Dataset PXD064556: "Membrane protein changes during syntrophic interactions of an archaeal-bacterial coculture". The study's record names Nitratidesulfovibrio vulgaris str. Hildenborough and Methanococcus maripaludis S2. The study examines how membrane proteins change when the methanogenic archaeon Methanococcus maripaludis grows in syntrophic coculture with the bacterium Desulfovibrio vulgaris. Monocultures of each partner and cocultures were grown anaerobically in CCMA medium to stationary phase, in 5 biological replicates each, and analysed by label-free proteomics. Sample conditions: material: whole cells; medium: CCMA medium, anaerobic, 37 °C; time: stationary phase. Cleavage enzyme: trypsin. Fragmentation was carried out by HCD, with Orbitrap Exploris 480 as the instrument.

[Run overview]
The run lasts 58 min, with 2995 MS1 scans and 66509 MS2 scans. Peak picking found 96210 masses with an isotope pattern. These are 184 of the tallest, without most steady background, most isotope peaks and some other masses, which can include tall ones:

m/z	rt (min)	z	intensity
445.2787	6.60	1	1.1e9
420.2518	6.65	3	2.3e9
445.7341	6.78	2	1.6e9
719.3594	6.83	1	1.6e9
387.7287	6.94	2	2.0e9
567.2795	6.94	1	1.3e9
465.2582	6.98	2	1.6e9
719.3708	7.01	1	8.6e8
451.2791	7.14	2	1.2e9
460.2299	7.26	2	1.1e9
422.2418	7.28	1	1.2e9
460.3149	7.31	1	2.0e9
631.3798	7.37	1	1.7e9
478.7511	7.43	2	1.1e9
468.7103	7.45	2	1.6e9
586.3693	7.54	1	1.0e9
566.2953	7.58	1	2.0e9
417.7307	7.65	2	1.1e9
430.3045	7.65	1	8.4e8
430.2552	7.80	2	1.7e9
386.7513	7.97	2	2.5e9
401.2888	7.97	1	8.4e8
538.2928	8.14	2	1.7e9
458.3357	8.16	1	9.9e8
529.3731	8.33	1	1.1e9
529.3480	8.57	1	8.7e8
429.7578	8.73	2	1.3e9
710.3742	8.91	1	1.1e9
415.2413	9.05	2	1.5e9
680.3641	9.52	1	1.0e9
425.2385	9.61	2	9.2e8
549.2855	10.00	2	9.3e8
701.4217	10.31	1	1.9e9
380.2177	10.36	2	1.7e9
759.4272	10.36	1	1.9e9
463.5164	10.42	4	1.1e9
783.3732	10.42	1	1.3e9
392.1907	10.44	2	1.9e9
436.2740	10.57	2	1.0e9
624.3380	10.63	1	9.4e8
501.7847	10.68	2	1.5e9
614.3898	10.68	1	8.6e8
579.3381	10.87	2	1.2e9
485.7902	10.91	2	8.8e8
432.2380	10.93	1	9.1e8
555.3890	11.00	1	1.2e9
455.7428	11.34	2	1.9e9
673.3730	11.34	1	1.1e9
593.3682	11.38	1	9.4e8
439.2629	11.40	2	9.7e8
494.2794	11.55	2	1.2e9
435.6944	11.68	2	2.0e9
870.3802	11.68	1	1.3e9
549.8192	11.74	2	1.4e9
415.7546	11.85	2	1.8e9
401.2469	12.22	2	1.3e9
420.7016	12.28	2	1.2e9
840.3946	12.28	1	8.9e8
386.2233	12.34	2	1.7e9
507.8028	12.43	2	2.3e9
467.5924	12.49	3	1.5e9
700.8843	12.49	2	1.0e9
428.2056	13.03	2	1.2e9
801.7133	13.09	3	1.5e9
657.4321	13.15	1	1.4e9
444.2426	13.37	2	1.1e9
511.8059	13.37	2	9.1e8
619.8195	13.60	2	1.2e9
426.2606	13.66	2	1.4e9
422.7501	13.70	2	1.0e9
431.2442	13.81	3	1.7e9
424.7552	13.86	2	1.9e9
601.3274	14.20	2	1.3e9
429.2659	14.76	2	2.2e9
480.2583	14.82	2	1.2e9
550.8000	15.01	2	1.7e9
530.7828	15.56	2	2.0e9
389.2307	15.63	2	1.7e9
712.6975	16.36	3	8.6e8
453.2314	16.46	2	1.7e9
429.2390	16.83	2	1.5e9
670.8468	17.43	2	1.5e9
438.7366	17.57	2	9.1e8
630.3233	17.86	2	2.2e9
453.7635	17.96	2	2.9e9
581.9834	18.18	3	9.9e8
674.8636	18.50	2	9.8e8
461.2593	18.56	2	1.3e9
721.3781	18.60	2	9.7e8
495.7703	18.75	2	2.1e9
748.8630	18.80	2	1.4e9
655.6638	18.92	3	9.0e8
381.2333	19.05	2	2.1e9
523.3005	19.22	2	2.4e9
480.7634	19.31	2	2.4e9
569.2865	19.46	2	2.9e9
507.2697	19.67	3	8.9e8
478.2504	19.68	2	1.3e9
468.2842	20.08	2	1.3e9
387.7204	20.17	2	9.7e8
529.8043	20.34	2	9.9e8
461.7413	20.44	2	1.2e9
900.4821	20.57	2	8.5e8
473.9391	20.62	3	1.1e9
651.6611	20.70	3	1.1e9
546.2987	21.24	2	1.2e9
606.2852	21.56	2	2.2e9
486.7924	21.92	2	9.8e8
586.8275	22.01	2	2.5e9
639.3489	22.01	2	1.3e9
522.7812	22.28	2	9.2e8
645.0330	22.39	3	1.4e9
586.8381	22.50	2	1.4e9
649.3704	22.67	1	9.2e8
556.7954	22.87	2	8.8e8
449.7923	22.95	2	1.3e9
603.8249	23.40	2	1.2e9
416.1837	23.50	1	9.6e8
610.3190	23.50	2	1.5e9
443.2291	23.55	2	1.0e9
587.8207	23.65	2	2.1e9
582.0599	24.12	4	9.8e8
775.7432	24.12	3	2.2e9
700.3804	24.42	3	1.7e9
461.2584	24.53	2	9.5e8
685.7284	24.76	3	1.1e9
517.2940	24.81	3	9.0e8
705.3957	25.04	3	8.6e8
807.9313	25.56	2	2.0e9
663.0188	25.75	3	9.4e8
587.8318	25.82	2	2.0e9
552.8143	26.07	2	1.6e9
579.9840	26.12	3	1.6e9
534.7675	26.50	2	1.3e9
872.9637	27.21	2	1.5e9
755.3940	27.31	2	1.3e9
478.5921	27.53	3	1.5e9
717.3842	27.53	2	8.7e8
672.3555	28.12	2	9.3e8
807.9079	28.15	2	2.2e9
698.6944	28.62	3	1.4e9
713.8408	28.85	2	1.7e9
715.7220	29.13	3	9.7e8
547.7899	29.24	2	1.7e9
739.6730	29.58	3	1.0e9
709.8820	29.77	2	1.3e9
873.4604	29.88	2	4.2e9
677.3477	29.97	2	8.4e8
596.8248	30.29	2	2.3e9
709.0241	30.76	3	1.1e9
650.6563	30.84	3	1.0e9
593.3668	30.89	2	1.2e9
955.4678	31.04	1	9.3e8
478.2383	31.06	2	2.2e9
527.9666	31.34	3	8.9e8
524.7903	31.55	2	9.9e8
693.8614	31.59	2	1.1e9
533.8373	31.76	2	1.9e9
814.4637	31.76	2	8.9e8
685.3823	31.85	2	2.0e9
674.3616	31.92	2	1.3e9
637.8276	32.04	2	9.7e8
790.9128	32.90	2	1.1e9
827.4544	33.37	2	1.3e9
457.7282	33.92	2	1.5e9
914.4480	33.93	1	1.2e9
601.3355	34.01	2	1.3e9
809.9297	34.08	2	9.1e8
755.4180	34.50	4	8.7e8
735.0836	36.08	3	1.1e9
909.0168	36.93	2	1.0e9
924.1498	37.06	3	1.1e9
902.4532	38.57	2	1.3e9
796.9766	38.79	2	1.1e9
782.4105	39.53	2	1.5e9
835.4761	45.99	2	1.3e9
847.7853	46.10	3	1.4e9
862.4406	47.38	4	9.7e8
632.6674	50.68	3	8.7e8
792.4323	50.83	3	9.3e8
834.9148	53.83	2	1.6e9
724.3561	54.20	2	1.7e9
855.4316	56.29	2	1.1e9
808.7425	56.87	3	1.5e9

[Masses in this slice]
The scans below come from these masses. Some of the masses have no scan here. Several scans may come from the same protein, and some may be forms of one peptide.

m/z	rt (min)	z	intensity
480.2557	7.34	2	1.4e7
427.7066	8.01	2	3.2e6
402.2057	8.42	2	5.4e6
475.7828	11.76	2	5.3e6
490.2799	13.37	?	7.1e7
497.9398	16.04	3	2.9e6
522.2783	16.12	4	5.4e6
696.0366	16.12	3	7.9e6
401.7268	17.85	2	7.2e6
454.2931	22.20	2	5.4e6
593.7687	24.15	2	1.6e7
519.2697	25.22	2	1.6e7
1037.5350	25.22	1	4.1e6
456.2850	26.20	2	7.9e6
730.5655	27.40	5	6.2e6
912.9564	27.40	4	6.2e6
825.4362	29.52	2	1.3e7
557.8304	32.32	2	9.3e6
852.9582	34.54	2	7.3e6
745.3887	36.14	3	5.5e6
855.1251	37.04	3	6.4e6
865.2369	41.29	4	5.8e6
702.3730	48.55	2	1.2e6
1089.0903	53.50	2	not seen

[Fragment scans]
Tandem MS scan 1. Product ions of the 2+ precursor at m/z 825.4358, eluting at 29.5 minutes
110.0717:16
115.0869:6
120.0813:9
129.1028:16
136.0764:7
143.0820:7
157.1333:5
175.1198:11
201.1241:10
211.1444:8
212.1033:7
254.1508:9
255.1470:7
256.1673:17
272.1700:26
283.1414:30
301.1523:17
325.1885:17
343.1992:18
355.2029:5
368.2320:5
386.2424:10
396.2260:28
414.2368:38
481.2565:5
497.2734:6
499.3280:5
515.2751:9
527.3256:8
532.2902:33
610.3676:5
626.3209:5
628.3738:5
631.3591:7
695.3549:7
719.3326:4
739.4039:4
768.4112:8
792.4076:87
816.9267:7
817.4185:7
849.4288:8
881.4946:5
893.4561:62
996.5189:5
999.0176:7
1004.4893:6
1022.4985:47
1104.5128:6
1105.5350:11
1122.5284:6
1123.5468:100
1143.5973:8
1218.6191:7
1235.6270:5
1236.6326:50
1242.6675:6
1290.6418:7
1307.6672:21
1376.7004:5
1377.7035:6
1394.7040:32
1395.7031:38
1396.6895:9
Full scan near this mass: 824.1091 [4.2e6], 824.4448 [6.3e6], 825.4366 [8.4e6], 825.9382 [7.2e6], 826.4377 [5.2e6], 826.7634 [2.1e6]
Matched peaks: 175.12 (y1); 272.17 (y2); 532.29 (y4); 695.35 (y5); 792.41 (y6); 893.46 (y7); 1022.50 (y8); 1123.55 (y9); 1236.63 (y10); 1307.67 (y11); 1394.70 (y12); 143.08 (b2); 256.17 (b3); 343.20 (b4); 414.24 (b5); 527.33 (b6); 628.37 (b7); 255.15 (y2-NH3); 1004.49 (y8-H2O); 1105.54 (y9-H2O); 1218.62 (y10-H2O); 1290.64 (y11-NH3); 1376.70 (y12-H2O); 325.19 (b4-H2O); 396.23 (b5-H2O); 739.40 (b8-H2O); 115.09 (a2); 386.24 (a5); 499.33 (a6); 816.93 (parent-NH3²⁺); 201.12 (int IS); 136.08 (Imm-Y); 1377.70 (y12-H2O M+1); 1395.70 (y12 M+1)
Possible identities:
- AAISALTETPYPYPR [confident]
Protein: YcaO domain-containing protein (DVU_1223, Q72CR0, Nitratidesulfovibrio vulgaris)
Probable second peptide in the scan: MVLHPAAEDTGIVFDIHTAQGVR [z=3] - 631.36 (y6); 768.41 (y7); 849.43 (b8); 881.49 (y8); 1122.53 (b11); 1143.60 (y10); 1242.67 (y11)

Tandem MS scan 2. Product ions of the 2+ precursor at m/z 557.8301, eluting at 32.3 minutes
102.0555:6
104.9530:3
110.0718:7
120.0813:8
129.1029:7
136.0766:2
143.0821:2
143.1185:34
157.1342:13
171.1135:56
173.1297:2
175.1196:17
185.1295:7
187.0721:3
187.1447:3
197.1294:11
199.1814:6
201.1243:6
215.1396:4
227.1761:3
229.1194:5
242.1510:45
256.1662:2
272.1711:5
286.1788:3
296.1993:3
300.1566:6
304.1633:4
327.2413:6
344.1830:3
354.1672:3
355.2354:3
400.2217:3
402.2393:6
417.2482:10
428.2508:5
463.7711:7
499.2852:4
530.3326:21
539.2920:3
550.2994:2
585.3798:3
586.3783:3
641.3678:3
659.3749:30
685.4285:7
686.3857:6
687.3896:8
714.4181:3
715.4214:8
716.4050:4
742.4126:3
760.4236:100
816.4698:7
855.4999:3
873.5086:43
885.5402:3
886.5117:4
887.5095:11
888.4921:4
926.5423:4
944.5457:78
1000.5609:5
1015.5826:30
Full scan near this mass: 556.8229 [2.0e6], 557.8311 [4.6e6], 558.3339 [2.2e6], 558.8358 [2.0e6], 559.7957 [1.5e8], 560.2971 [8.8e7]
Matched peaks: 175.12 (y1); 304.16 (y2); 417.25 (y3); 530.33 (y4); 659.37 (y5); 760.42 (y6); 873.51 (y7); 944.55 (y8); 1015.58 (y9); 171.11 (b2); 242.15 (b3); 355.24 (b4); 400.22 (y3-NH3); 641.37 (y5-H2O); 742.41 (y6-H2O); 855.50 (y7-H2O); 428.25 (y7-H2O²⁺); 926.54 (y8-H2O); 463.77 (y8-H2O²⁺); 499.29 (y9-H2O²⁺); 143.12 (a2); 327.24 (a4); 143.08 (int AA); 157.13 (int AL-CO); 185.13 (int AL); 187.14 (int LT-CO); 197.13 (int LT-H2O); 199.18 (int IL-CO); 215.14 (int LT); 227.18 (int IL); 256.17 (int AAL); 286.18 (int ALT); 344.18 (int LTE); 102.06 (Imm-E)
Possible identities:
- VAALTEILER [confident]
Protein: YcaO domain-containing protein (DVU_1223, Q72CR0, Nitratidesulfovibrio vulgaris)

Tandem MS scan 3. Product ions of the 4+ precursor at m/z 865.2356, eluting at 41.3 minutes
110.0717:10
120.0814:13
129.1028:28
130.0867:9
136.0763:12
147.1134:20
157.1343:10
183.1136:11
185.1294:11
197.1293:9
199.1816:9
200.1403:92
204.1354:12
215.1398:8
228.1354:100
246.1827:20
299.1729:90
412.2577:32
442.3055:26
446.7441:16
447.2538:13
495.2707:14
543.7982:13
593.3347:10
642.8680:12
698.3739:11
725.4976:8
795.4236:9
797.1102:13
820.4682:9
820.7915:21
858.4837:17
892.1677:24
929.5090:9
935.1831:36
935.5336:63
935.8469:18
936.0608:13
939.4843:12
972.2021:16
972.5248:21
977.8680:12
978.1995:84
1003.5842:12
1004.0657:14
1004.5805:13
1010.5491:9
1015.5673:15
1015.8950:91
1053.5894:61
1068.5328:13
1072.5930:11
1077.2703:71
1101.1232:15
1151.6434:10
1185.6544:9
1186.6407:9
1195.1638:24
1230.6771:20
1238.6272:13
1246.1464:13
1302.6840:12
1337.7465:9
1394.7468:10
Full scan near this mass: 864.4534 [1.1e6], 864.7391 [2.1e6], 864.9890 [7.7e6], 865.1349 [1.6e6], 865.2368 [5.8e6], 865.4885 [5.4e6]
Matched peaks: 147.11 (y1); 246.18 (y2); 442.31 (y4); 725.50 (y7); 1003.58 (y18²⁺); 977.87 (y27³⁺); 1015.57 (y28³⁺); 228.14 (b2); 299.17 (b3); 412.26 (b4); 129.10 (y1-H2O); 130.09 (y1-NH3); 1185.65 (y22-H2O²⁺); 200.14 (a2); 110.07 (Imm-H); 136.08 (Imm-Y); 978.20 (y27³⁺ M+1); 1015.90 (y28³⁺ M+1)
Possible identities:
- NLALLEETLASTGHHPVYVELTRADLGLPVVK with an M+2 precursor [fairly confident]
Protein: YcaO domain-containing protein (DVU_1223, Q72CR0, Nitratidesulfovibrio vulgaris)

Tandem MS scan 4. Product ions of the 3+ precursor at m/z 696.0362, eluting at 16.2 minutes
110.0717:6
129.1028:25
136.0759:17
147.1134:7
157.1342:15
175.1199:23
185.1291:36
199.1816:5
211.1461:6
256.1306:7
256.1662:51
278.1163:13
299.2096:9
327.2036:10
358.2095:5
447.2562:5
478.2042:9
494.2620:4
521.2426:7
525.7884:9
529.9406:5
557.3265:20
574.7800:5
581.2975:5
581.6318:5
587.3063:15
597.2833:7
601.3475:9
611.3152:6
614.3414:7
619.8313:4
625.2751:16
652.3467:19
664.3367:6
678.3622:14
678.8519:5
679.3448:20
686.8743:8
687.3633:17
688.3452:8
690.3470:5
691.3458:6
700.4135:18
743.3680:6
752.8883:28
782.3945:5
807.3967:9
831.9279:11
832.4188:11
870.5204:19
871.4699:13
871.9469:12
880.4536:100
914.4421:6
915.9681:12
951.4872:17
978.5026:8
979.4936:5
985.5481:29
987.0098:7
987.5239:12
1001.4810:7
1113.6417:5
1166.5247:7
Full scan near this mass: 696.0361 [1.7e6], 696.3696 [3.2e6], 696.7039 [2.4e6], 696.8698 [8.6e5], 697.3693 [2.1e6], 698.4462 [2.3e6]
Matched peaks: 147.11 (y1); 447.26 (y4); 978.50 (y9); 752.89 (y13²⁺); 831.93 (y15²⁺); 880.45 (y16²⁺); 915.97 (y17²⁺); 951.49 (y18²⁺); 987.01 (y19²⁺); 185.13 (b2); 256.17 (b3); 327.20 (b4); 129.10 (y1-H2O); 678.36 (b14-H2O²⁺); 678.85 (b14-NH3²⁺); 157.13 (a2); 299.21 (a4); 256.13 (int PGT); 110.07 (Imm-H)
Possible identities:
- LAAAPGTPWSRPPAHETAQK [confident]
Protein: YcaO domain-containing protein (DVU_1223, Q72CR0, Nitratidesulfovibrio vulgaris)

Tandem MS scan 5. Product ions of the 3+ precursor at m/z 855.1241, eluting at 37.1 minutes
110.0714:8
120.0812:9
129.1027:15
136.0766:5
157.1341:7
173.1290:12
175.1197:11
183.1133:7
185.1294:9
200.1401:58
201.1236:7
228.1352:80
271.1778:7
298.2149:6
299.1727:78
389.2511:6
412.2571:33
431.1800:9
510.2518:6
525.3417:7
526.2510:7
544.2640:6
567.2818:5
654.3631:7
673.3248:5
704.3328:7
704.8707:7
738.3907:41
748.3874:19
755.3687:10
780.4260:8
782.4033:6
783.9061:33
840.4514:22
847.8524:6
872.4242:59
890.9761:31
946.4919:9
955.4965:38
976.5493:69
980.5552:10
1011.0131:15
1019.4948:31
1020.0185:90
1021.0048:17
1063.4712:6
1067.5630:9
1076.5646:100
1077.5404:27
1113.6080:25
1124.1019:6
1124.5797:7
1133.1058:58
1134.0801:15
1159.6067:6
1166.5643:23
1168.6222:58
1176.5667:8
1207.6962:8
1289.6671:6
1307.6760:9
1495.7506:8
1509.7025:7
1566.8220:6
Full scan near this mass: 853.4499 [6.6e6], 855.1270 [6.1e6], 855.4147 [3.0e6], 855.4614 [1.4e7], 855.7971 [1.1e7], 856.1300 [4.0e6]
Matched peaks: 175.12 (y1); 389.25 (y3); 780.43 (y6); 976.55 (y8); 1113.61 (y9); 1307.68 (y11); 704.87 (y12²⁺); 748.39 (y13²⁺); 1566.82 (y14); 783.91 (y14²⁺); 840.45 (y15²⁺); 890.98 (y16²⁺); 955.50 (y17²⁺); 1020.02 (y18²⁺); 1076.56 (y19²⁺); 1133.11 (y20²⁺); 1168.62 (y21²⁺); 228.14 (b2); 299.17 (b3); 412.26 (b4); 525.34 (b5); 1289.67 (y11-H2O); 946.49 (y17-H2O²⁺); 1011.01 (y18-H2O²⁺); 1067.56 (y19-H2O²⁺); 1124.10 (y20-H2O²⁺); 1124.58 (y20-NH3²⁺); 1159.61 (y21-H2O²⁺); 200.14 (a2); 271.18 (a3); 157.13 (int LA-CO); 185.13 (int LA); 298.21 (int LAL); 110.07 (Imm-H); 136.08 (Imm-Y)
Possible identities:
- NLALLEETLASTGHHPVYVELTR [confident]
Protein: YcaO domain-containing protein (DVU_1223, Q72CR0, Nitratidesulfovibrio vulgaris)
Probable second peptide in the scan: TVDDLFFPAHMNFR [z=2] - 201.12 (b2); 431.18 (b4); 544.26 (b5); 704.33 (y5); 872.42 (y7); 1019.49 (y8); 1166.56 (y9); 1509.70 (y12)

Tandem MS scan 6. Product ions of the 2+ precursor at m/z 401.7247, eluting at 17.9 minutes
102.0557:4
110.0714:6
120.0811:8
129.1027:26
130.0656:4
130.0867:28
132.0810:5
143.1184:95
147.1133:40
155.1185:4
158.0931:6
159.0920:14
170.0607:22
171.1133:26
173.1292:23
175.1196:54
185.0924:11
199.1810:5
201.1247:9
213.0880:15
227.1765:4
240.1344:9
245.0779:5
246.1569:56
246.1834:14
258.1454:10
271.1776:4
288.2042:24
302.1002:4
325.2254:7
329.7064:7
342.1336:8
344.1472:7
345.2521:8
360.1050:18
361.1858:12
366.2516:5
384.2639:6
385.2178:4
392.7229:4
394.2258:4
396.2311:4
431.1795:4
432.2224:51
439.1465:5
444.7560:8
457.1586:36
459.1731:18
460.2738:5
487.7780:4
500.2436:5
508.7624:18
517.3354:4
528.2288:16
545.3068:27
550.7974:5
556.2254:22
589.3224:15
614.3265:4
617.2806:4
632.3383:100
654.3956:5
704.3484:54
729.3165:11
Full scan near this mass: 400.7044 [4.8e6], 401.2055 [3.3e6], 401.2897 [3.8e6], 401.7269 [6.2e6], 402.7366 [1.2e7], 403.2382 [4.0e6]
Matched peaks: 175.12 (y1); 246.16 (y2); 361.19 (y3); 432.22 (y4); 545.31 (y5); 632.34 (y6); 171.11 (b2); 258.15 (b3); 158.09 (y1-NH3); 614.33 (y6-H2O); 240.13 (b3-H2O); 143.12 (a2); 392.72 (parent-H2O²⁺); 173.13 (int LS-CO); 201.12 (int LS)
Possible identities:
- GLSLADAR [fairly confident]
Protein: YcaO domain-containing protein (DVU_1223, Q72CR0, Nitratidesulfovibrio vulgaris)

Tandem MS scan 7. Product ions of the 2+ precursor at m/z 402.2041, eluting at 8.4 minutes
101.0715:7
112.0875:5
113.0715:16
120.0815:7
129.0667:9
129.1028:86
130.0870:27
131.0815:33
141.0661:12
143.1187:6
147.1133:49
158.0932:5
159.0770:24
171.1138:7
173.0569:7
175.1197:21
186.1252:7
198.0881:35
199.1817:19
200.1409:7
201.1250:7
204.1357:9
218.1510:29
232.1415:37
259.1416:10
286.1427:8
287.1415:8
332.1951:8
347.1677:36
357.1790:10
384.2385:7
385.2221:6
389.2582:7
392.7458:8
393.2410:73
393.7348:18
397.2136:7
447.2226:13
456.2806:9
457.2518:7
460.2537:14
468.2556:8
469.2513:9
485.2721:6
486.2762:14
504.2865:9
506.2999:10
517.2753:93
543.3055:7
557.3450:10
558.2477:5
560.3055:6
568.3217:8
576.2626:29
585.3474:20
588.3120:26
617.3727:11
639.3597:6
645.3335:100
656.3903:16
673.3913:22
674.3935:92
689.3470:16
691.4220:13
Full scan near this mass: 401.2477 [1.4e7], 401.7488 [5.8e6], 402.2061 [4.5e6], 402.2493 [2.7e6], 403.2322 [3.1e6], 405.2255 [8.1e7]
Matched peaks: 175.12 (y1); 232.14 (y2); 347.17 (y3); 460.25 (y4); 517.28 (y5); 259.14 (y5²⁺); 588.31 (y6); 645.33 (y7); 159.08 (b2); 158.09 (y1-NH3); 141.07 (b2-H2O); 198.09 (b3-H2O); 131.08 (a2); 286.14 (int GLD); 357.18 (int AGLD); 112.09 (Imm-R-NH3)
Possible identities:
- GTGAGLDGR [fairly confident]
Protein: YcaO domain-containing protein (DVU_1223, Q72CR0, Nitratidesulfovibrio vulgaris)

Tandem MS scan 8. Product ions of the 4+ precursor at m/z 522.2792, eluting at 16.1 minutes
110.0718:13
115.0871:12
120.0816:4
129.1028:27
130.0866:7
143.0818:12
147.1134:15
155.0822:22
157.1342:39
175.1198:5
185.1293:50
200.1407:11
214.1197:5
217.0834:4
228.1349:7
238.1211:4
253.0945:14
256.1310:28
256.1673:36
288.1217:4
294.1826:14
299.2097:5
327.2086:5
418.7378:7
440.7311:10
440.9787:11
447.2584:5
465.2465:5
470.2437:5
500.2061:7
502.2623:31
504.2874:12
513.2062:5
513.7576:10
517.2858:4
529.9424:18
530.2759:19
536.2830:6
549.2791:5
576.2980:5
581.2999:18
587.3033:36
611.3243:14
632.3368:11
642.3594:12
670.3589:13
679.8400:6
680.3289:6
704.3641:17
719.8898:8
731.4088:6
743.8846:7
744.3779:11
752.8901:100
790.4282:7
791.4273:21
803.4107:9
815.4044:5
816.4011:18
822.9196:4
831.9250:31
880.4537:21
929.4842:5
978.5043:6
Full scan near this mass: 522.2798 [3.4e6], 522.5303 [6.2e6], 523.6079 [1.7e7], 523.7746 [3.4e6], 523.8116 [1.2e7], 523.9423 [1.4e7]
The same neutral mass as scan 4, at another charge and at about the same time. The peaks in common include scan 4's b2, b3, y1, y4, y9, y13²⁺, y15²⁺ and y16²⁺.
Matched peaks: 147.11 (y1); 447.26 (y4); 576.30 (y5); 978.50 (y9); 611.32 (y11²⁺); 704.36 (y12²⁺); 752.89 (y13²⁺); 502.26 (y13³⁺); 803.41 (y14²⁺); 831.93 (y15²⁺); 880.45 (y16²⁺); 587.30 (y16³⁺); 185.13 (b2); 256.17 (b3); 129.10 (y1-H2O); 130.09 (y1-NH3); 743.88 (y13-H2O²⁺); 744.38 (y13-NH3²⁺); 822.92 (y15-H2O²⁺); 157.13 (a2); 115.09 (int AA-CO); 143.08 (int AA); 155.08 (int PG); 214.12 (int AAA); 238.12 (int PGT-H2O); 256.13 (int PGT); 110.07 (Imm-H)
Possible identities:
- LAAAPGTPWSRPPAHETAQK [confident]
Protein: YcaO domain-containing protein (DVU_1223, Q72CR0, Nitratidesulfovibrio vulgaris)

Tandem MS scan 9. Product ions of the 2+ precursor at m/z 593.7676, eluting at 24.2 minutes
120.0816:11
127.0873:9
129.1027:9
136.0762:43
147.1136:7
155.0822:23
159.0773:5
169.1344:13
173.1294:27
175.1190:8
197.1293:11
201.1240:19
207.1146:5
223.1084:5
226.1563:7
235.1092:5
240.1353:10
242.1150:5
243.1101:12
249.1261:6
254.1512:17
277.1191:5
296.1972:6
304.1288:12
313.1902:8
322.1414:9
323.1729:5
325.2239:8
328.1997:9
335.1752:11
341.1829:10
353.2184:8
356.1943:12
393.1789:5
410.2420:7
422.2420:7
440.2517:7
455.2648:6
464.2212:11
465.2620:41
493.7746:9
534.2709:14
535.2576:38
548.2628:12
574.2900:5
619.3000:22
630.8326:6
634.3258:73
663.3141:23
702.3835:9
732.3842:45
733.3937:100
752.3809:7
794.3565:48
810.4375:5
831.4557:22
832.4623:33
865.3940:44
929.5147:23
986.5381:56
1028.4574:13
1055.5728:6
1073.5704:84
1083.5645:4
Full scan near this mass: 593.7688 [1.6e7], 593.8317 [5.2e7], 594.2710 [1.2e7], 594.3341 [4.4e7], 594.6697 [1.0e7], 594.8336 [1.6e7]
Matched peaks: 175.12 (y1); 534.27 (y4); 663.31 (y5); 794.36 (y6); 865.39 (y7); 1028.46 (y8); 159.08 (b2); 322.14 (b3); 393.18 (b4); 304.13 (b3-H2O); 136.08 (Imm-Y)
Possible identities:
- ASYAMEMVER [confident]
Protein: YcaO domain-containing protein (DVU_1223, Q72CR0, Nitratidesulfovibrio vulgaris)
Probable second peptide in the scan: ISGPVVVAEGMK [z=2] - 147.11 (y1); 201.12 (b2); 335.18 (y3); 464.22 (y4); 535.26 (y5); 634.33 (y6); 733.39 (y7); 832.46 (y8); 929.51 (y9); 986.54 (y10); 1073.57 (y11)

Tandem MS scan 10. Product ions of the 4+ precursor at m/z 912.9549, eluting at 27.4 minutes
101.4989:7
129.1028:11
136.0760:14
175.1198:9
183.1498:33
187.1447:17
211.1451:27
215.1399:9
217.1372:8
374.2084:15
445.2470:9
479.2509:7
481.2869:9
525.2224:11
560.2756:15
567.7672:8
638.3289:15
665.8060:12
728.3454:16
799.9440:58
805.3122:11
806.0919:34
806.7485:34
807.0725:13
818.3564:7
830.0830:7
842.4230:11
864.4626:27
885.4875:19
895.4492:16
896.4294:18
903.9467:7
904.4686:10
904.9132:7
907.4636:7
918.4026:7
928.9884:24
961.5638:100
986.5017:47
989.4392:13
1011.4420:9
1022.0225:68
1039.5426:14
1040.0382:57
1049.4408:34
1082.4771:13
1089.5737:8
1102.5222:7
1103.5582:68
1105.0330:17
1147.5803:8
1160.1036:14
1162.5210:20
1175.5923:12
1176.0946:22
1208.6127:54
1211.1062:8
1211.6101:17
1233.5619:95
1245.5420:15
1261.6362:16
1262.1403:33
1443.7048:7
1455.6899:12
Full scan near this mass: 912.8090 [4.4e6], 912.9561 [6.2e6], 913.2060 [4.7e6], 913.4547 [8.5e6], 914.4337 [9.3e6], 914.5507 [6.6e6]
Matched peaks: 175.12 (y1); 961.56 (y9); 481.29 (y9²⁺); 799.94 (y15²⁺); 864.46 (y16²⁺); 928.99 (y17²⁺); 986.50 (y18²⁺); 1022.02 (y19²⁺); 1103.56 (y20²⁺); 1160.10 (y21²⁺); 1208.61 (y22²⁺); 806.09 (y22³⁺); 479.25 (b4); 1049.44 (b9); 525.22 (b9²⁺); 1162.52 (b10); 1233.56 (b11); 665.81 (b12²⁺); 1443.70 (b13); 217.14 (a2); 183.15 (int LP-CO); 187.14 (int IT-CO); 211.15 (int LP); 215.14 (int IT); 374.21 (int PLY); 445.25 (int APLY); 560.28 (int PLYAD); 638.33 (int PATRPD); 136.08 (Imm-Y)
Possible identities:
- MLPHPEDNDLAPLYADEEPATRPDPPITAVHAR [fairly confident]
Protein: YcaO domain-containing protein (DVU_1223, Q72CR0, Nitratidesulfovibrio vulgaris)

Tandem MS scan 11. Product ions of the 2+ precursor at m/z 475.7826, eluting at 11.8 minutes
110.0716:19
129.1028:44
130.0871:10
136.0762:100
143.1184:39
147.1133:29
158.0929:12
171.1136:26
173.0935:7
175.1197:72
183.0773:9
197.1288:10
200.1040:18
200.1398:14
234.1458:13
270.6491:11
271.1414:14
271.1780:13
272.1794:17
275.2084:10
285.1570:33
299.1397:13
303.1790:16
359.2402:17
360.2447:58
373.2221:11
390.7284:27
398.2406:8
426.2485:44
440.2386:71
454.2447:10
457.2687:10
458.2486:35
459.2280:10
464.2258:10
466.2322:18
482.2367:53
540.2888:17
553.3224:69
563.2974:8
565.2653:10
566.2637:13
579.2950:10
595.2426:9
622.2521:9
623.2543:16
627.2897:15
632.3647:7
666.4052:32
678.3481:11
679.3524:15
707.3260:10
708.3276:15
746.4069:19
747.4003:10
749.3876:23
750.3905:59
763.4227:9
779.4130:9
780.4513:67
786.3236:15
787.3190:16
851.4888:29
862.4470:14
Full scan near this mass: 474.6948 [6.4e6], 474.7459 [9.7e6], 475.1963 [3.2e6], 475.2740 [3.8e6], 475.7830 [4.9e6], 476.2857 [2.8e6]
Matched peaks: 175.12 (y1); 303.18 (y2); 440.24 (y3); 553.32 (y4); 666.41 (y5); 780.45 (y6); 390.73 (y6²⁺); 851.49 (y7); 426.25 (y7²⁺); 171.11 (b2); 285.16 (b3); 398.24 (b4); 158.09 (y1-NH3); 763.42 (y6-NH3); 143.12 (a2); 110.07 (Imm-H)
Possible identities:
- VANLLHQR [confident]
Protein: Glycosyl transferase, group 1 family protein (DVU_1803, Q72B35, Nitratidesulfovibrio vulgaris)

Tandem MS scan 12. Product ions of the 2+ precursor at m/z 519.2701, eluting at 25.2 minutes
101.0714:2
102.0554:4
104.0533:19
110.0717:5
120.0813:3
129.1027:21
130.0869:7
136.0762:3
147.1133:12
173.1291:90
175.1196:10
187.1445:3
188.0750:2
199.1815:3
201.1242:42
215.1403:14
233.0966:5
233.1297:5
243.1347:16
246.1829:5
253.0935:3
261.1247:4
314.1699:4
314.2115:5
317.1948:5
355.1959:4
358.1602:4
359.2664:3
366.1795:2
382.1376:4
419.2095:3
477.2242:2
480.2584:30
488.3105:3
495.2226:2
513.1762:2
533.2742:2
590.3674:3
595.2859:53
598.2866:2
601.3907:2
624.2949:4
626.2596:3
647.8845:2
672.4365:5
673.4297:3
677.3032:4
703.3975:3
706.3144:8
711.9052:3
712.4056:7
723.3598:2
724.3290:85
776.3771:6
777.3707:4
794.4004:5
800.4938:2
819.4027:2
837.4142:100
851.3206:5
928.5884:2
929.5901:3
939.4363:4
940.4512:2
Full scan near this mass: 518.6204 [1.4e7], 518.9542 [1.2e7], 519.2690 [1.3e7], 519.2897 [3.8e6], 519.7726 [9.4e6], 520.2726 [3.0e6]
Matched peaks: 175.12 (y1); 317.19 (y3); 480.26 (y4); 595.29 (y5); 724.33 (y6); 837.41 (y7); 419.21 (y7²⁺); 201.12 (b2); 314.21 (b3); 706.31 (y6-H2O); 819.40 (y7-H2O); 173.13 (a2); 215.14 (int LE-CO); 243.13 (int LE); 358.16 (int LED); 102.06 (Imm-E); 136.08 (Imm-Y)
Possible identities:
- SLLEDYAAR [confident]
Protein: YcaO domain-containing protein (DVU_1223, Q72CR0, Nitratidesulfovibrio vulgaris)
Probable second peptide in the scan: MEDHLKQALEIVK [z=3] - 147.11 (y1); 246.18 (y2); 359.27 (y3); 488.31 (y4); 513.18 (b4); 601.39 (y5); 626.26 (b5); 672.44 (y6); 800.49 (y7); 928.59 (y8)

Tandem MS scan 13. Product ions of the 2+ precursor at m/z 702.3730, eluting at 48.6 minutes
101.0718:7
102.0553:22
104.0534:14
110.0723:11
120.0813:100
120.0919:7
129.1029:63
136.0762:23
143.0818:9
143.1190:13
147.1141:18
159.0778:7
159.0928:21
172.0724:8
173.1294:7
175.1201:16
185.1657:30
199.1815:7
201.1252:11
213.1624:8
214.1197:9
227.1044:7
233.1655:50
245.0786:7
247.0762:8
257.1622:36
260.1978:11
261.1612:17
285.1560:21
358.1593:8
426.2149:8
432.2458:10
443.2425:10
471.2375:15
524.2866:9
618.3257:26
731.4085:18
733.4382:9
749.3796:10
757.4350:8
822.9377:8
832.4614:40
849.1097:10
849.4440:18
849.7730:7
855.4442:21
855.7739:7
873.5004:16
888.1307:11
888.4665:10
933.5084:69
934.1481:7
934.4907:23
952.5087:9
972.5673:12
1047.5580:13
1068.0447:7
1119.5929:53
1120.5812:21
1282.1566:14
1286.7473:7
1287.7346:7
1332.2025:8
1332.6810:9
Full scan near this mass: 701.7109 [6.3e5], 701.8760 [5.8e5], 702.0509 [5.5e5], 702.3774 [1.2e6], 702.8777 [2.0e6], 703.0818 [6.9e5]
Matched peaks: 147.11 (y1); 432.25 (y4); 618.33 (y5); 731.41 (y6); 832.46 (y7); 933.51 (y8); 1119.59 (y9); 172.07 (b3); 285.16 (b4); 471.24 (b5); 129.10 (y1-H2O); 257.16 (a4); 443.24 (a5); 159.09 (Imm-W)
Possible identities:
- GGGLWTTIWDAVK [confident]
Protein: Glycosyl transferase, group 1 family protein (DVU_1803, Q72B35, Nitratidesulfovibrio vulgaris)

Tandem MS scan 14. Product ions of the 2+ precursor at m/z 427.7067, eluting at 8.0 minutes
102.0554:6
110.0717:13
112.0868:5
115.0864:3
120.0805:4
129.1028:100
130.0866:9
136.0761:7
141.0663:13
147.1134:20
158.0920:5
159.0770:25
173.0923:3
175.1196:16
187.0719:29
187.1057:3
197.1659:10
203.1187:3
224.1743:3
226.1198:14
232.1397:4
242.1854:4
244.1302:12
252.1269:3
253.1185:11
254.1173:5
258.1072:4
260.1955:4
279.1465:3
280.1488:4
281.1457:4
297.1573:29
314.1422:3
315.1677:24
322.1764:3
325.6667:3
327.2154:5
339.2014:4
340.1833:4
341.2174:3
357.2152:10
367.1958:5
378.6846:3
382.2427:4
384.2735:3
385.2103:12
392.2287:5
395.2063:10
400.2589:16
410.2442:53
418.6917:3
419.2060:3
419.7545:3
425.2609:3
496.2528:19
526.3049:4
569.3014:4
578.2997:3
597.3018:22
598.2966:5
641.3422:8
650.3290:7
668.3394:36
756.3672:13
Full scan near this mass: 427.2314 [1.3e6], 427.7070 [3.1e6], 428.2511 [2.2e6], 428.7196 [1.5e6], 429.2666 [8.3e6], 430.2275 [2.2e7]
Matched peaks: 175.12 (y1); 232.14 (y2); 395.21 (y3); 496.25 (y4); 597.30 (y5); 668.34 (y6); 187.07 (b2); 258.11 (b3); 158.09 (y1-NH3); 650.33 (y6-H2O); 325.67 (y6-H2O²⁺); 159.08 (a2); 102.06 (Imm-E); 112.09 (Imm-R-NH3); 136.08 (Imm-Y)
Possible identities:
- GEATTYGR [confident]
Protein: YcaO domain-containing protein (DVU_1223, Q72CR0, Nitratidesulfovibrio vulgaris)

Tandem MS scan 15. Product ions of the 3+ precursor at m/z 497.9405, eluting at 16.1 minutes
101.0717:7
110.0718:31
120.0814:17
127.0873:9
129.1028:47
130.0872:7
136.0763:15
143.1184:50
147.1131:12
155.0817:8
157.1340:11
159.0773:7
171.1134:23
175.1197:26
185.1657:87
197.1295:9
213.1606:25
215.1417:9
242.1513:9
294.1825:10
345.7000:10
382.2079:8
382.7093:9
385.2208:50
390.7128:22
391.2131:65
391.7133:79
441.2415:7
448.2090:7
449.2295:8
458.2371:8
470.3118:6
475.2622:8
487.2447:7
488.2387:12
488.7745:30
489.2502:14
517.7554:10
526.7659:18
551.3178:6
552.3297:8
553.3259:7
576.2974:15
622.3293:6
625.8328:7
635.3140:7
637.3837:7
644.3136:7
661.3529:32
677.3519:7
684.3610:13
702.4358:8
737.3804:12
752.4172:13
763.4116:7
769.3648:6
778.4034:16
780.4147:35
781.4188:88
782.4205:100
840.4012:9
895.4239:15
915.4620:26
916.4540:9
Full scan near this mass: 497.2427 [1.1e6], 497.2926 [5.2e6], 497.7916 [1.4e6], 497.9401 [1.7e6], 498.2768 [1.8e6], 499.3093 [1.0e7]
Matched peaks: 175.12 (y1); 677.35 (y5); 778.40 (y6); 915.46 (y7); 458.24 (y7²⁺); 526.77 (y8²⁺); 576.30 (y9²⁺); 625.83 (y10²⁺); 661.35 (y11²⁺); 171.11 (b2); 242.15 (b3); 449.23 (y7-H2O²⁺); 517.76 (y8-H2O²⁺); 143.12 (a2); 110.07 (Imm-H); 120.08 (Imm-F)
Possible identities:
- GLAVVHHTFFAHR [confident]
Protein: Glycosyl transferase, group 1 family protein (DVU_1803, Q72B35, Nitratidesulfovibrio vulgaris)

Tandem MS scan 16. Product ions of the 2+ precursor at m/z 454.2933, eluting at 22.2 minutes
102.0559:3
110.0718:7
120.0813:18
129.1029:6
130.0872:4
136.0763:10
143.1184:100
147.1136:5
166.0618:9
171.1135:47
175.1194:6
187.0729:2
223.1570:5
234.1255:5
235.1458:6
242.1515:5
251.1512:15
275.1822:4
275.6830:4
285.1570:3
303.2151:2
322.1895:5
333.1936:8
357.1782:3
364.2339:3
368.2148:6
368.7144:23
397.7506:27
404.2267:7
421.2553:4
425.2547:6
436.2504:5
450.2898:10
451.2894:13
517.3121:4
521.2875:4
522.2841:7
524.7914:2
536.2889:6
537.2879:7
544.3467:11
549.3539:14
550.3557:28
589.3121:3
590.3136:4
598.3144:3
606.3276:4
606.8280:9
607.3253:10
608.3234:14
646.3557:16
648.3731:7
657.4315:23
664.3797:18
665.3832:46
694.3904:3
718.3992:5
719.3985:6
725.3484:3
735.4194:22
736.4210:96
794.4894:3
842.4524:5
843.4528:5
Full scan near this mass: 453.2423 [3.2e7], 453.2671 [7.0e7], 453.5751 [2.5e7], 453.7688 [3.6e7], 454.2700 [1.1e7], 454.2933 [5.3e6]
Matched peaks: 147.11 (y1); 544.35 (y5); 657.43 (y6); 794.49 (y7); 397.75 (y7²⁺); 251.15 (b2); 364.23 (b3); 421.26 (b4); 648.37 (b6); 129.10 (y1-H2O); 130.09 (y1-NH3); 223.16 (a2); 110.07 (Imm-H)
Possible identities:
- IHLGINIK [fairly confident]
Protein: DUF366 family protein (MMP1494, Q6LX58, Methanococcus maripaludis)

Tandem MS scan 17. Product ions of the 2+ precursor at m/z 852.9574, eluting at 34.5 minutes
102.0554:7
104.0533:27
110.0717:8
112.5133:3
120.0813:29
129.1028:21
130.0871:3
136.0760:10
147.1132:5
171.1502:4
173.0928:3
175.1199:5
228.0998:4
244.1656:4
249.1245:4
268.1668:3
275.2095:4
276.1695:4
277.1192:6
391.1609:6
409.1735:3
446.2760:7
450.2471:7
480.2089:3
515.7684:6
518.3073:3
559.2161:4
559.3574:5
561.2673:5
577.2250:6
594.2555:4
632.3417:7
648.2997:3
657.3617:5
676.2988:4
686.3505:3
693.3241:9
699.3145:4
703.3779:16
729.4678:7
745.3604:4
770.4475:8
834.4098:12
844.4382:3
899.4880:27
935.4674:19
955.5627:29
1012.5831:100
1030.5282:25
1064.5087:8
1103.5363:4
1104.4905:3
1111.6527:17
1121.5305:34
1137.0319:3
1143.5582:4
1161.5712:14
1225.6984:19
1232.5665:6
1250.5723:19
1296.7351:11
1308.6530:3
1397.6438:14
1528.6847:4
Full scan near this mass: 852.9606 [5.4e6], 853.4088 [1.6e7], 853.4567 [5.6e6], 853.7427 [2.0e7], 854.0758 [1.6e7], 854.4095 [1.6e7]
Matched peaks: 175.12 (y1); 276.17 (y2); 446.28 (y4); 559.36 (y5); 729.47 (y7); 955.56 (y9); 1012.58 (y10); 1111.65 (y11); 1225.70 (y12); 1296.74 (y13); 409.17 (b4); 480.21 (b5); 594.26 (b6); 693.32 (b7); 228.10 (b3-H2O); 391.16 (b4-H2O); 577.23 (b6-NH3); 676.30 (b7-NH3); 844.44 (parent-NH3²⁺); 102.06 (Imm-E); 136.08 (Imm-Y)
Possible identities:
- ASSYANVGPEGILGLTR [confident]
Protein: YcaO domain-containing protein (DVU_1223, Q72CR0, Nitratidesulfovibrio vulgaris)
Probable second peptide in the scan: ATLKENLEMMFEGETMANNEKK [z=3] - 147.11 (y1); 173.09 (b2); 275.21 (y2); 632.34 (y5); 657.36 (b6); 703.38 (y6); 770.45 (b7); 899.49 (b8); 935.47 (y8); 1030.53 (b9); 1064.51 (y9); 1121.53 (y10); 1161.57 (b10); 1250.57 (y11); 1397.64 (y12); 1528.68 (y13)

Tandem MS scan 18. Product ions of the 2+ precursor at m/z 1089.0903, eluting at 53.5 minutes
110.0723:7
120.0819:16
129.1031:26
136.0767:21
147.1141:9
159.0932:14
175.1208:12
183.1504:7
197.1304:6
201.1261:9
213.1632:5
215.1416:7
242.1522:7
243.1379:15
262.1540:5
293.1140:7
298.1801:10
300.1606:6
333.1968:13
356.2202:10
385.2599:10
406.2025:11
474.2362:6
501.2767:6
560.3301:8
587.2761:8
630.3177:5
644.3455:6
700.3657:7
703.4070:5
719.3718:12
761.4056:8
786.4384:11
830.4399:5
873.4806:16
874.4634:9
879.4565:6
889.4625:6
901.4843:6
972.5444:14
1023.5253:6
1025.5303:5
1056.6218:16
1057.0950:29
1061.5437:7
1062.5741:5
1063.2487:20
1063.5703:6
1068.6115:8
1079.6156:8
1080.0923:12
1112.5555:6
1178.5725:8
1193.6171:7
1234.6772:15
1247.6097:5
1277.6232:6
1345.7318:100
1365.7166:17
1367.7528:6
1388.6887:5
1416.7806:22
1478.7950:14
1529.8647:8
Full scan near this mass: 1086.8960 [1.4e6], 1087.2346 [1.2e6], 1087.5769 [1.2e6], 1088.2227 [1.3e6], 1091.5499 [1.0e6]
Matched peaks: 175.12 (y1); 786.44 (y7); 873.48 (y8); 972.54 (y9); 1345.73 (y12); 1416.78 (y13); 1529.86 (y14); 243.14 (b2); 356.22 (b3); 761.41 (b6); 1068.61 (y10-NH3); 700.37 (y13-NH3²⁺); 501.28 (b4-H2O); 630.32 (b5-H2O); 215.14 (a2); 1080.09 (parent-H2O²⁺); 406.20 (int LYE); 136.08 (Imm-Y); 159.09 (Imm-W)
Possible identities:
- ELLYELAPYLVSPSGWLAR [fairly confident]
Protein: Glycosyl transferase, group 1 family protein (DVU_1803, Q72B35, Nitratidesulfovibrio vulgaris)

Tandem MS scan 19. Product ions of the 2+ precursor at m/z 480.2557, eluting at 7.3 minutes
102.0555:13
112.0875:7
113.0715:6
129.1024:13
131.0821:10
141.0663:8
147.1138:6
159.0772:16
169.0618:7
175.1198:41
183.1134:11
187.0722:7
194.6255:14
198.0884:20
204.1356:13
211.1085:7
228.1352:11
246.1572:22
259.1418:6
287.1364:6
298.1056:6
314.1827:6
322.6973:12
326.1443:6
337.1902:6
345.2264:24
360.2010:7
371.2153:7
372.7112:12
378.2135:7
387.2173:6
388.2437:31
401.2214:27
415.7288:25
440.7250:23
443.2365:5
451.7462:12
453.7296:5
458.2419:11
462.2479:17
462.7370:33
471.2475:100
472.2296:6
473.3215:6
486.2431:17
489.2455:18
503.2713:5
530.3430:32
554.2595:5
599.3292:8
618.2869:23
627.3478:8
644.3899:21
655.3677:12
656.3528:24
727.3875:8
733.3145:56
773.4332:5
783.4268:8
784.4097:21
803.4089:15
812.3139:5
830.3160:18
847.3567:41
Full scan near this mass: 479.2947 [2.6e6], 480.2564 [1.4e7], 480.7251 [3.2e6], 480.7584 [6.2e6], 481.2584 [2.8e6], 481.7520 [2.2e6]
Against scan 7, the neutral mass is about 156.10 Da heavier. The peaks in common include scan 7's b2 and y1. Shifted by that mass, divided by the ion's charge: that scan's y2 to 388.24 (y3 here), y3 to 503.27 (y4 here), y5²⁺ to 337.19 (y6²⁺ here).
Matched peaks: 175.12 (y1); 388.24 (y3); 503.27 (y4); 337.19 (y6²⁺); 372.71 (y7²⁺); 401.22 (y8²⁺); 451.75 (y9²⁺); 159.08 (b2); 287.14 (b4); 371.22 (y3-NH3); 486.24 (y4-NH3); 599.33 (y5-NH3); 655.37 (y6-H2O); 656.35 (y6-NH3); 727.39 (y7-NH3); 783.43 (y8-H2O); 784.41 (y8-NH3); 443.24 (y9-NH3²⁺); 141.07 (b2-H2O); 198.09 (b3-H2O); 326.14 (b5-H2O); 554.26 (b7-H2O); 131.08 (a2); 259.14 (a4); 471.25 (parent-H2O²⁺); 112.09 (Imm-R-NH3)
Possible identities:
- GTGAGLDGRR [confident]
Protein: YcaO domain-containing protein (DVU_1223, Q72CR0, Nitratidesulfovibrio vulgaris)
Probable second peptide in the scan: LNDEENAR [z=2] - 228.14 (b2); 246.16 (y2); 360.20 (y3); 489.25 (y4); 618.29 (y5); 733.31 (y6); 847.36 (y7)

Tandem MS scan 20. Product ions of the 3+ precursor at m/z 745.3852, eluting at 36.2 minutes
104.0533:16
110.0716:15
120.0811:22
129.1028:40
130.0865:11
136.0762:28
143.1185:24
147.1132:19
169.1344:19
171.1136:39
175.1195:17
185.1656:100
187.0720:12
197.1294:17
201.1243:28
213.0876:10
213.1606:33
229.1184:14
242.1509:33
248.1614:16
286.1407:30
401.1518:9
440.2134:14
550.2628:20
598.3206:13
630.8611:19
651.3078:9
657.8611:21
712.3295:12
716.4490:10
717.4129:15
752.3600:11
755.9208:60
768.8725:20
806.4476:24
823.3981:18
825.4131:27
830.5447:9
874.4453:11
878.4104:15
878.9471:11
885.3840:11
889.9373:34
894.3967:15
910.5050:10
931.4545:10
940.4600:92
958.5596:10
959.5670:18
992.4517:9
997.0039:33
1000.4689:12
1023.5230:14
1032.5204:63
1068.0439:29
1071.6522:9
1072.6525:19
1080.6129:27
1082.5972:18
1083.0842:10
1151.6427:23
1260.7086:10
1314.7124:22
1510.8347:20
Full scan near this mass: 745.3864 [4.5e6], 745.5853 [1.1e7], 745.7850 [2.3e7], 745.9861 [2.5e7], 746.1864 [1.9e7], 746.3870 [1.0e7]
Against scan 2, this peptide measures about 1119.49 Da heavier. Shared peaks include scan 2's b2, b3 and y1.
Matched peaks: 175.12 (y1); 550.26 (y4); 651.31 (y5); 752.36 (y6); 823.40 (y7); 712.33 (y12²⁺); 768.87 (y13²⁺); 825.41 (y14²⁺); 889.94 (y15²⁺); 940.46 (y16²⁺); 997.00 (y17²⁺); 1032.52 (y18²⁺); 1068.04 (y19²⁺); 171.11 (b2); 242.15 (b3); 931.45 (y16-H2O²⁺); 1023.52 (y18-H2O²⁺); 143.12 (a2); 136.08 (Imm-Y)
Possible identities:
- VAALTEILERDAEATTPYDR [confident]
Protein: YcaO domain-containing protein (DVU_1223, Q72CR0, Nitratidesulfovibrio vulgaris)
Probable second peptide in the scan: IVEGMTEQFMKEHPDINITPVYAGIYRETLTK [z=5] - 147.11 (y1); 213.16 (b2); 248.16 (y2); 910.51 (y7); 1080.61 (y9); 1151.64 (y10); 1314.71 (y11); 1510.83 (y13)

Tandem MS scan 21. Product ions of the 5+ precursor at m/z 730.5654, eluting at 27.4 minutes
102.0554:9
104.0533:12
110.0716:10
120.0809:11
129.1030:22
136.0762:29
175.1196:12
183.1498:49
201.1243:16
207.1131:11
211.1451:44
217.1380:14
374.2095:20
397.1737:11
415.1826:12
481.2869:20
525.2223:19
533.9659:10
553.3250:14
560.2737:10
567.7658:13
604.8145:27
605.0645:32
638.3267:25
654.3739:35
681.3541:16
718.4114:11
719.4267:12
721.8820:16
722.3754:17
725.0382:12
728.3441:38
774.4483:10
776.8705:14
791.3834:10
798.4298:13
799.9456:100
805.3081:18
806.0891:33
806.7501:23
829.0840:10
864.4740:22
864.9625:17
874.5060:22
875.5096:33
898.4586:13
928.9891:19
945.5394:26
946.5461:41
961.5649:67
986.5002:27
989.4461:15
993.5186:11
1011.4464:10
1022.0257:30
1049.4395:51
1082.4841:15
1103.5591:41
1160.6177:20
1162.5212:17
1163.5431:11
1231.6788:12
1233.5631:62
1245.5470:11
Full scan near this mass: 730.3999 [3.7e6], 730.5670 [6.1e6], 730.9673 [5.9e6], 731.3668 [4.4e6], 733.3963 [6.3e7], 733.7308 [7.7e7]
The same neutral mass as scan 10, in a different charge state and at about the same time. Shared peaks include that scan's y9²⁺, y15²⁺, y16²⁺, y17²⁺, y18²⁺, y19²⁺, y20²⁺ and y22³⁺.
Matched peaks: 175.12 (y1); 553.33 (y5); 654.37 (y6); 961.56 (y9); 481.29 (y9²⁺); 799.95 (y15²⁺); 864.47 (y16²⁺); 928.99 (y17²⁺); 986.50 (y18²⁺); 1022.03 (y19²⁺); 1103.56 (y20²⁺); 806.09 (y22³⁺); 1049.44 (b9); 525.22 (b9²⁺); 1162.52 (b10); 1233.56 (b11); 217.14 (a2); 183.15 (int LP-CO); 211.15 (int LP); 374.21 (int PLY); 560.27 (int PLYAD); 638.33 (int PATRPD); 102.06 (Imm-E); 104.05 (Imm-M); 110.07 (Imm-H); 136.08 (Imm-Y)
Possible identities:
- MLPHPEDNDLAPLYADEEPATRPDPPITAVHAR [fairly confident]
Protein: YcaO domain-containing protein (DVU_1223, Q72CR0, Nitratidesulfovibrio vulgaris)

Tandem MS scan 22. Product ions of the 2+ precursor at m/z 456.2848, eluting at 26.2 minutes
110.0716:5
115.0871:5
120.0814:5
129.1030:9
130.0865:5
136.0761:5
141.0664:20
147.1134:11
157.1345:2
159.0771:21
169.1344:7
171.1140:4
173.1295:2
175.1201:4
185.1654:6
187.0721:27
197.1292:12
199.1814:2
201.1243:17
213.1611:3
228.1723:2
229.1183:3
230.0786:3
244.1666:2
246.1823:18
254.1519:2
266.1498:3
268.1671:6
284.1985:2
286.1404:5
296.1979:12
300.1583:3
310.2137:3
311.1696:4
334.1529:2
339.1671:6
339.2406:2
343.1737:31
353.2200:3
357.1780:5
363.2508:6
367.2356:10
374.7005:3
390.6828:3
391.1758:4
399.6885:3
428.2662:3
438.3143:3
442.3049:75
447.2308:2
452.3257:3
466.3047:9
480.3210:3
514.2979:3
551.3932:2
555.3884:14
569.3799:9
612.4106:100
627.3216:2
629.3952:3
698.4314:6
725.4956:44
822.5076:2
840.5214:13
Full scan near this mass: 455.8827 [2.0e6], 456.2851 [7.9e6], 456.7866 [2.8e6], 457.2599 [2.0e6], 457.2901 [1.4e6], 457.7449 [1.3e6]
Matched peaks: 147.11 (y1); 246.18 (y2); 442.30 (y4); 555.39 (y5); 612.41 (y6); 725.50 (y7); 363.25 (y7²⁺); 840.52 (y8); 187.07 (b2); 300.16 (b3); 357.18 (b4); 129.10 (y1-H2O); 130.09 (y1-NH3); 228.17 (y2-H2O); 822.51 (y8-H2O); 339.17 (b4-H2O); 159.08 (a2); 169.13 (int PV-CO); 171.11 (int LG); 197.13 (int PV); 201.12 (int DL-CO); 229.12 (int DL); 268.17 (int GLP); 284.20 (int LGL); 286.14 (int DLG); 296.20 (int PVV); 310.21 (int LPV); 367.24 (int GLPV)
Possible identities:
- ADLGLPVVK [confident]
Protein: YcaO domain-containing protein (DVU_1223, Q72CR0, Nitratidesulfovibrio vulgaris)

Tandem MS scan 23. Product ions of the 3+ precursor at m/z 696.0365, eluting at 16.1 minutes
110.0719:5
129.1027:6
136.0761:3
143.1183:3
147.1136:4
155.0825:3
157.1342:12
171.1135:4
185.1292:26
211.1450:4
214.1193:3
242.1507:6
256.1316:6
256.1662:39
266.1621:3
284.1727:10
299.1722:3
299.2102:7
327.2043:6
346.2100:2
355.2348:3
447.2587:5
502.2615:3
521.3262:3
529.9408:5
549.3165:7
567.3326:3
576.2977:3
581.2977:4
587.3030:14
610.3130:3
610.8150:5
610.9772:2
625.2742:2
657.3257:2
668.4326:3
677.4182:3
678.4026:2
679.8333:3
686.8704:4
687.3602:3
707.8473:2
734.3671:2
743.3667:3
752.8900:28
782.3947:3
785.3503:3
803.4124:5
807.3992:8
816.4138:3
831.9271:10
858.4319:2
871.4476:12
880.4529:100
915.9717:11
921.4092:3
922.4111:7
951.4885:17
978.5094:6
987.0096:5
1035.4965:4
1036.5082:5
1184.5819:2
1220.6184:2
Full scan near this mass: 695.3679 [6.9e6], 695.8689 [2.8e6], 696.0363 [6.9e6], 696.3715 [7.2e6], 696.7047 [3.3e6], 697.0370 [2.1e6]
The same neutral mass as scan 8, at another charge and at about the same time. Shared peaks include that scan's y1, y4, y5, y9, y13²⁺, y14²⁺, y15²⁺ and y16²⁺.
Matched peaks: 147.11 (y1); 346.21 (y3); 447.26 (y4); 576.30 (y5); 978.51 (y9); 752.89 (y13²⁺); 803.41 (y14²⁺); 831.93 (y15²⁺); 880.45 (y16²⁺); 915.97 (y17²⁺); 951.49 (y18²⁺); 987.01 (y19²⁺); 185.13 (b2); 256.17 (b3); 327.20 (b4); 129.10 (y1-H2O); 871.45 (y16-H2O²⁺); 157.13 (a2); 299.21 (a4); 155.08 (int PG); 214.12 (int AAA); 256.13 (int PGT); 110.07 (Imm-H)
Possible identities:
- LAAAPGTPWSRPPAHETAQK [confident]
Protein: YcaO domain-containing protein (DVU_1223, Q72CR0, Nitratidesulfovibrio vulgaris)

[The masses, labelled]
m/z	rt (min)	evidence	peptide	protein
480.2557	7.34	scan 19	GTGAGLDGRR	YcaO domain-containing protein (Q72CR0)
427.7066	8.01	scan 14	GEATTYGR	YcaO domain-containing protein (Q72CR0)
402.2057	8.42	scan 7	GTGAGLDGR	YcaO domain-containing protein (Q72CR0)
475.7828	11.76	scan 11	VANLLHQR	Glycosyl transferase, group 1 family protein (Q72B35)
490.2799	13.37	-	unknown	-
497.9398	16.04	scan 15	GLAVVHHTFFAHR	Glycosyl transferase, group 1 family protein (Q72B35)
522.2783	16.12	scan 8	LAAAPGTPWSRPPAHETAQK	YcaO domain-containing protein (Q72CR0)
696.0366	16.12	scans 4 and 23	LAAAPGTPWSRPPAHETAQK	YcaO domain-containing protein (Q72CR0)
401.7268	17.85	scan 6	GLSLADAR	YcaO domain-containing protein (Q72CR0)
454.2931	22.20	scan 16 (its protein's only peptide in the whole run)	IHLGINIK	DUF366 family protein (Q6LX58) (rests on one peptide)
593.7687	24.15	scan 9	ASYAMEMVER	YcaO domain-containing protein (Q72CR0)
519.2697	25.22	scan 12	SLLEDYAAR	YcaO domain-containing protein (Q72CR0)
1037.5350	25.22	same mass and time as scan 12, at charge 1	SLLEDYAAR	YcaO domain-containing protein (Q72CR0)
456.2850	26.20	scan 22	ADLGLPVVK	YcaO domain-containing protein (Q72CR0)
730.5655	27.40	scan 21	MLPHPEDNDLAPLYADEEPATRPDPPITAVHAR	YcaO domain-containing protein (Q72CR0)
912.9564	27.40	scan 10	MLPHPEDNDLAPLYADEEPATRPDPPITAVHAR	YcaO domain-containing protein (Q72CR0)
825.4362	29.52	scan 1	AAISALTETPYPYPR	YcaO domain-containing protein (Q72CR0)
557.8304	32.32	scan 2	VAALTEILER	YcaO domain-containing protein (Q72CR0)
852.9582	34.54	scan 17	ASSYANVGPEGILGLTR	YcaO domain-containing protein (Q72CR0)
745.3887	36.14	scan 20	VAALTEILERDAEATTPYDR	YcaO domain-containing protein (Q72CR0)
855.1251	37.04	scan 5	NLALLEETLASTGHHPVYVELTR	YcaO domain-containing protein (Q72CR0)
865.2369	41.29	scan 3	NLALLEETLASTGHHPVYVELTRADLGLPVVK with an M+2 precursor	YcaO domain-containing protein (Q72CR0)
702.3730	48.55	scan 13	GGGLWTTIWDAVK	Glycosyl transferase, group 1 family protein (Q72B35)
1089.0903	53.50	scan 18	ELLYELAPYLVSPSGWLAR	Glycosyl transferase, group 1 family protein (Q72B35)

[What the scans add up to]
- Scans 1, 2, 3, 4, 5, 6, 7, 8, 9, 10, 12, 14, 17, 19, 20, 21, 22 and 23: 15 peptides of YcaO domain-containing protein (DVU_1223, Q72CR0, Nitratidesulfovibrio vulgaris). These scans cover residues 1-53, 101-143, 233-252, 267-275, 307-331 and 361-392 of its 425 residues.
- Scans 11, 13, 15 and 18: 4 peptides of Glycosyl transferase, group 1 family protein (DVU_1803, Q72B35, Nitratidesulfovibrio vulgaris). These scans cover residues 2-14, 20-27, 133-151 and 207-219 of its 362 residues.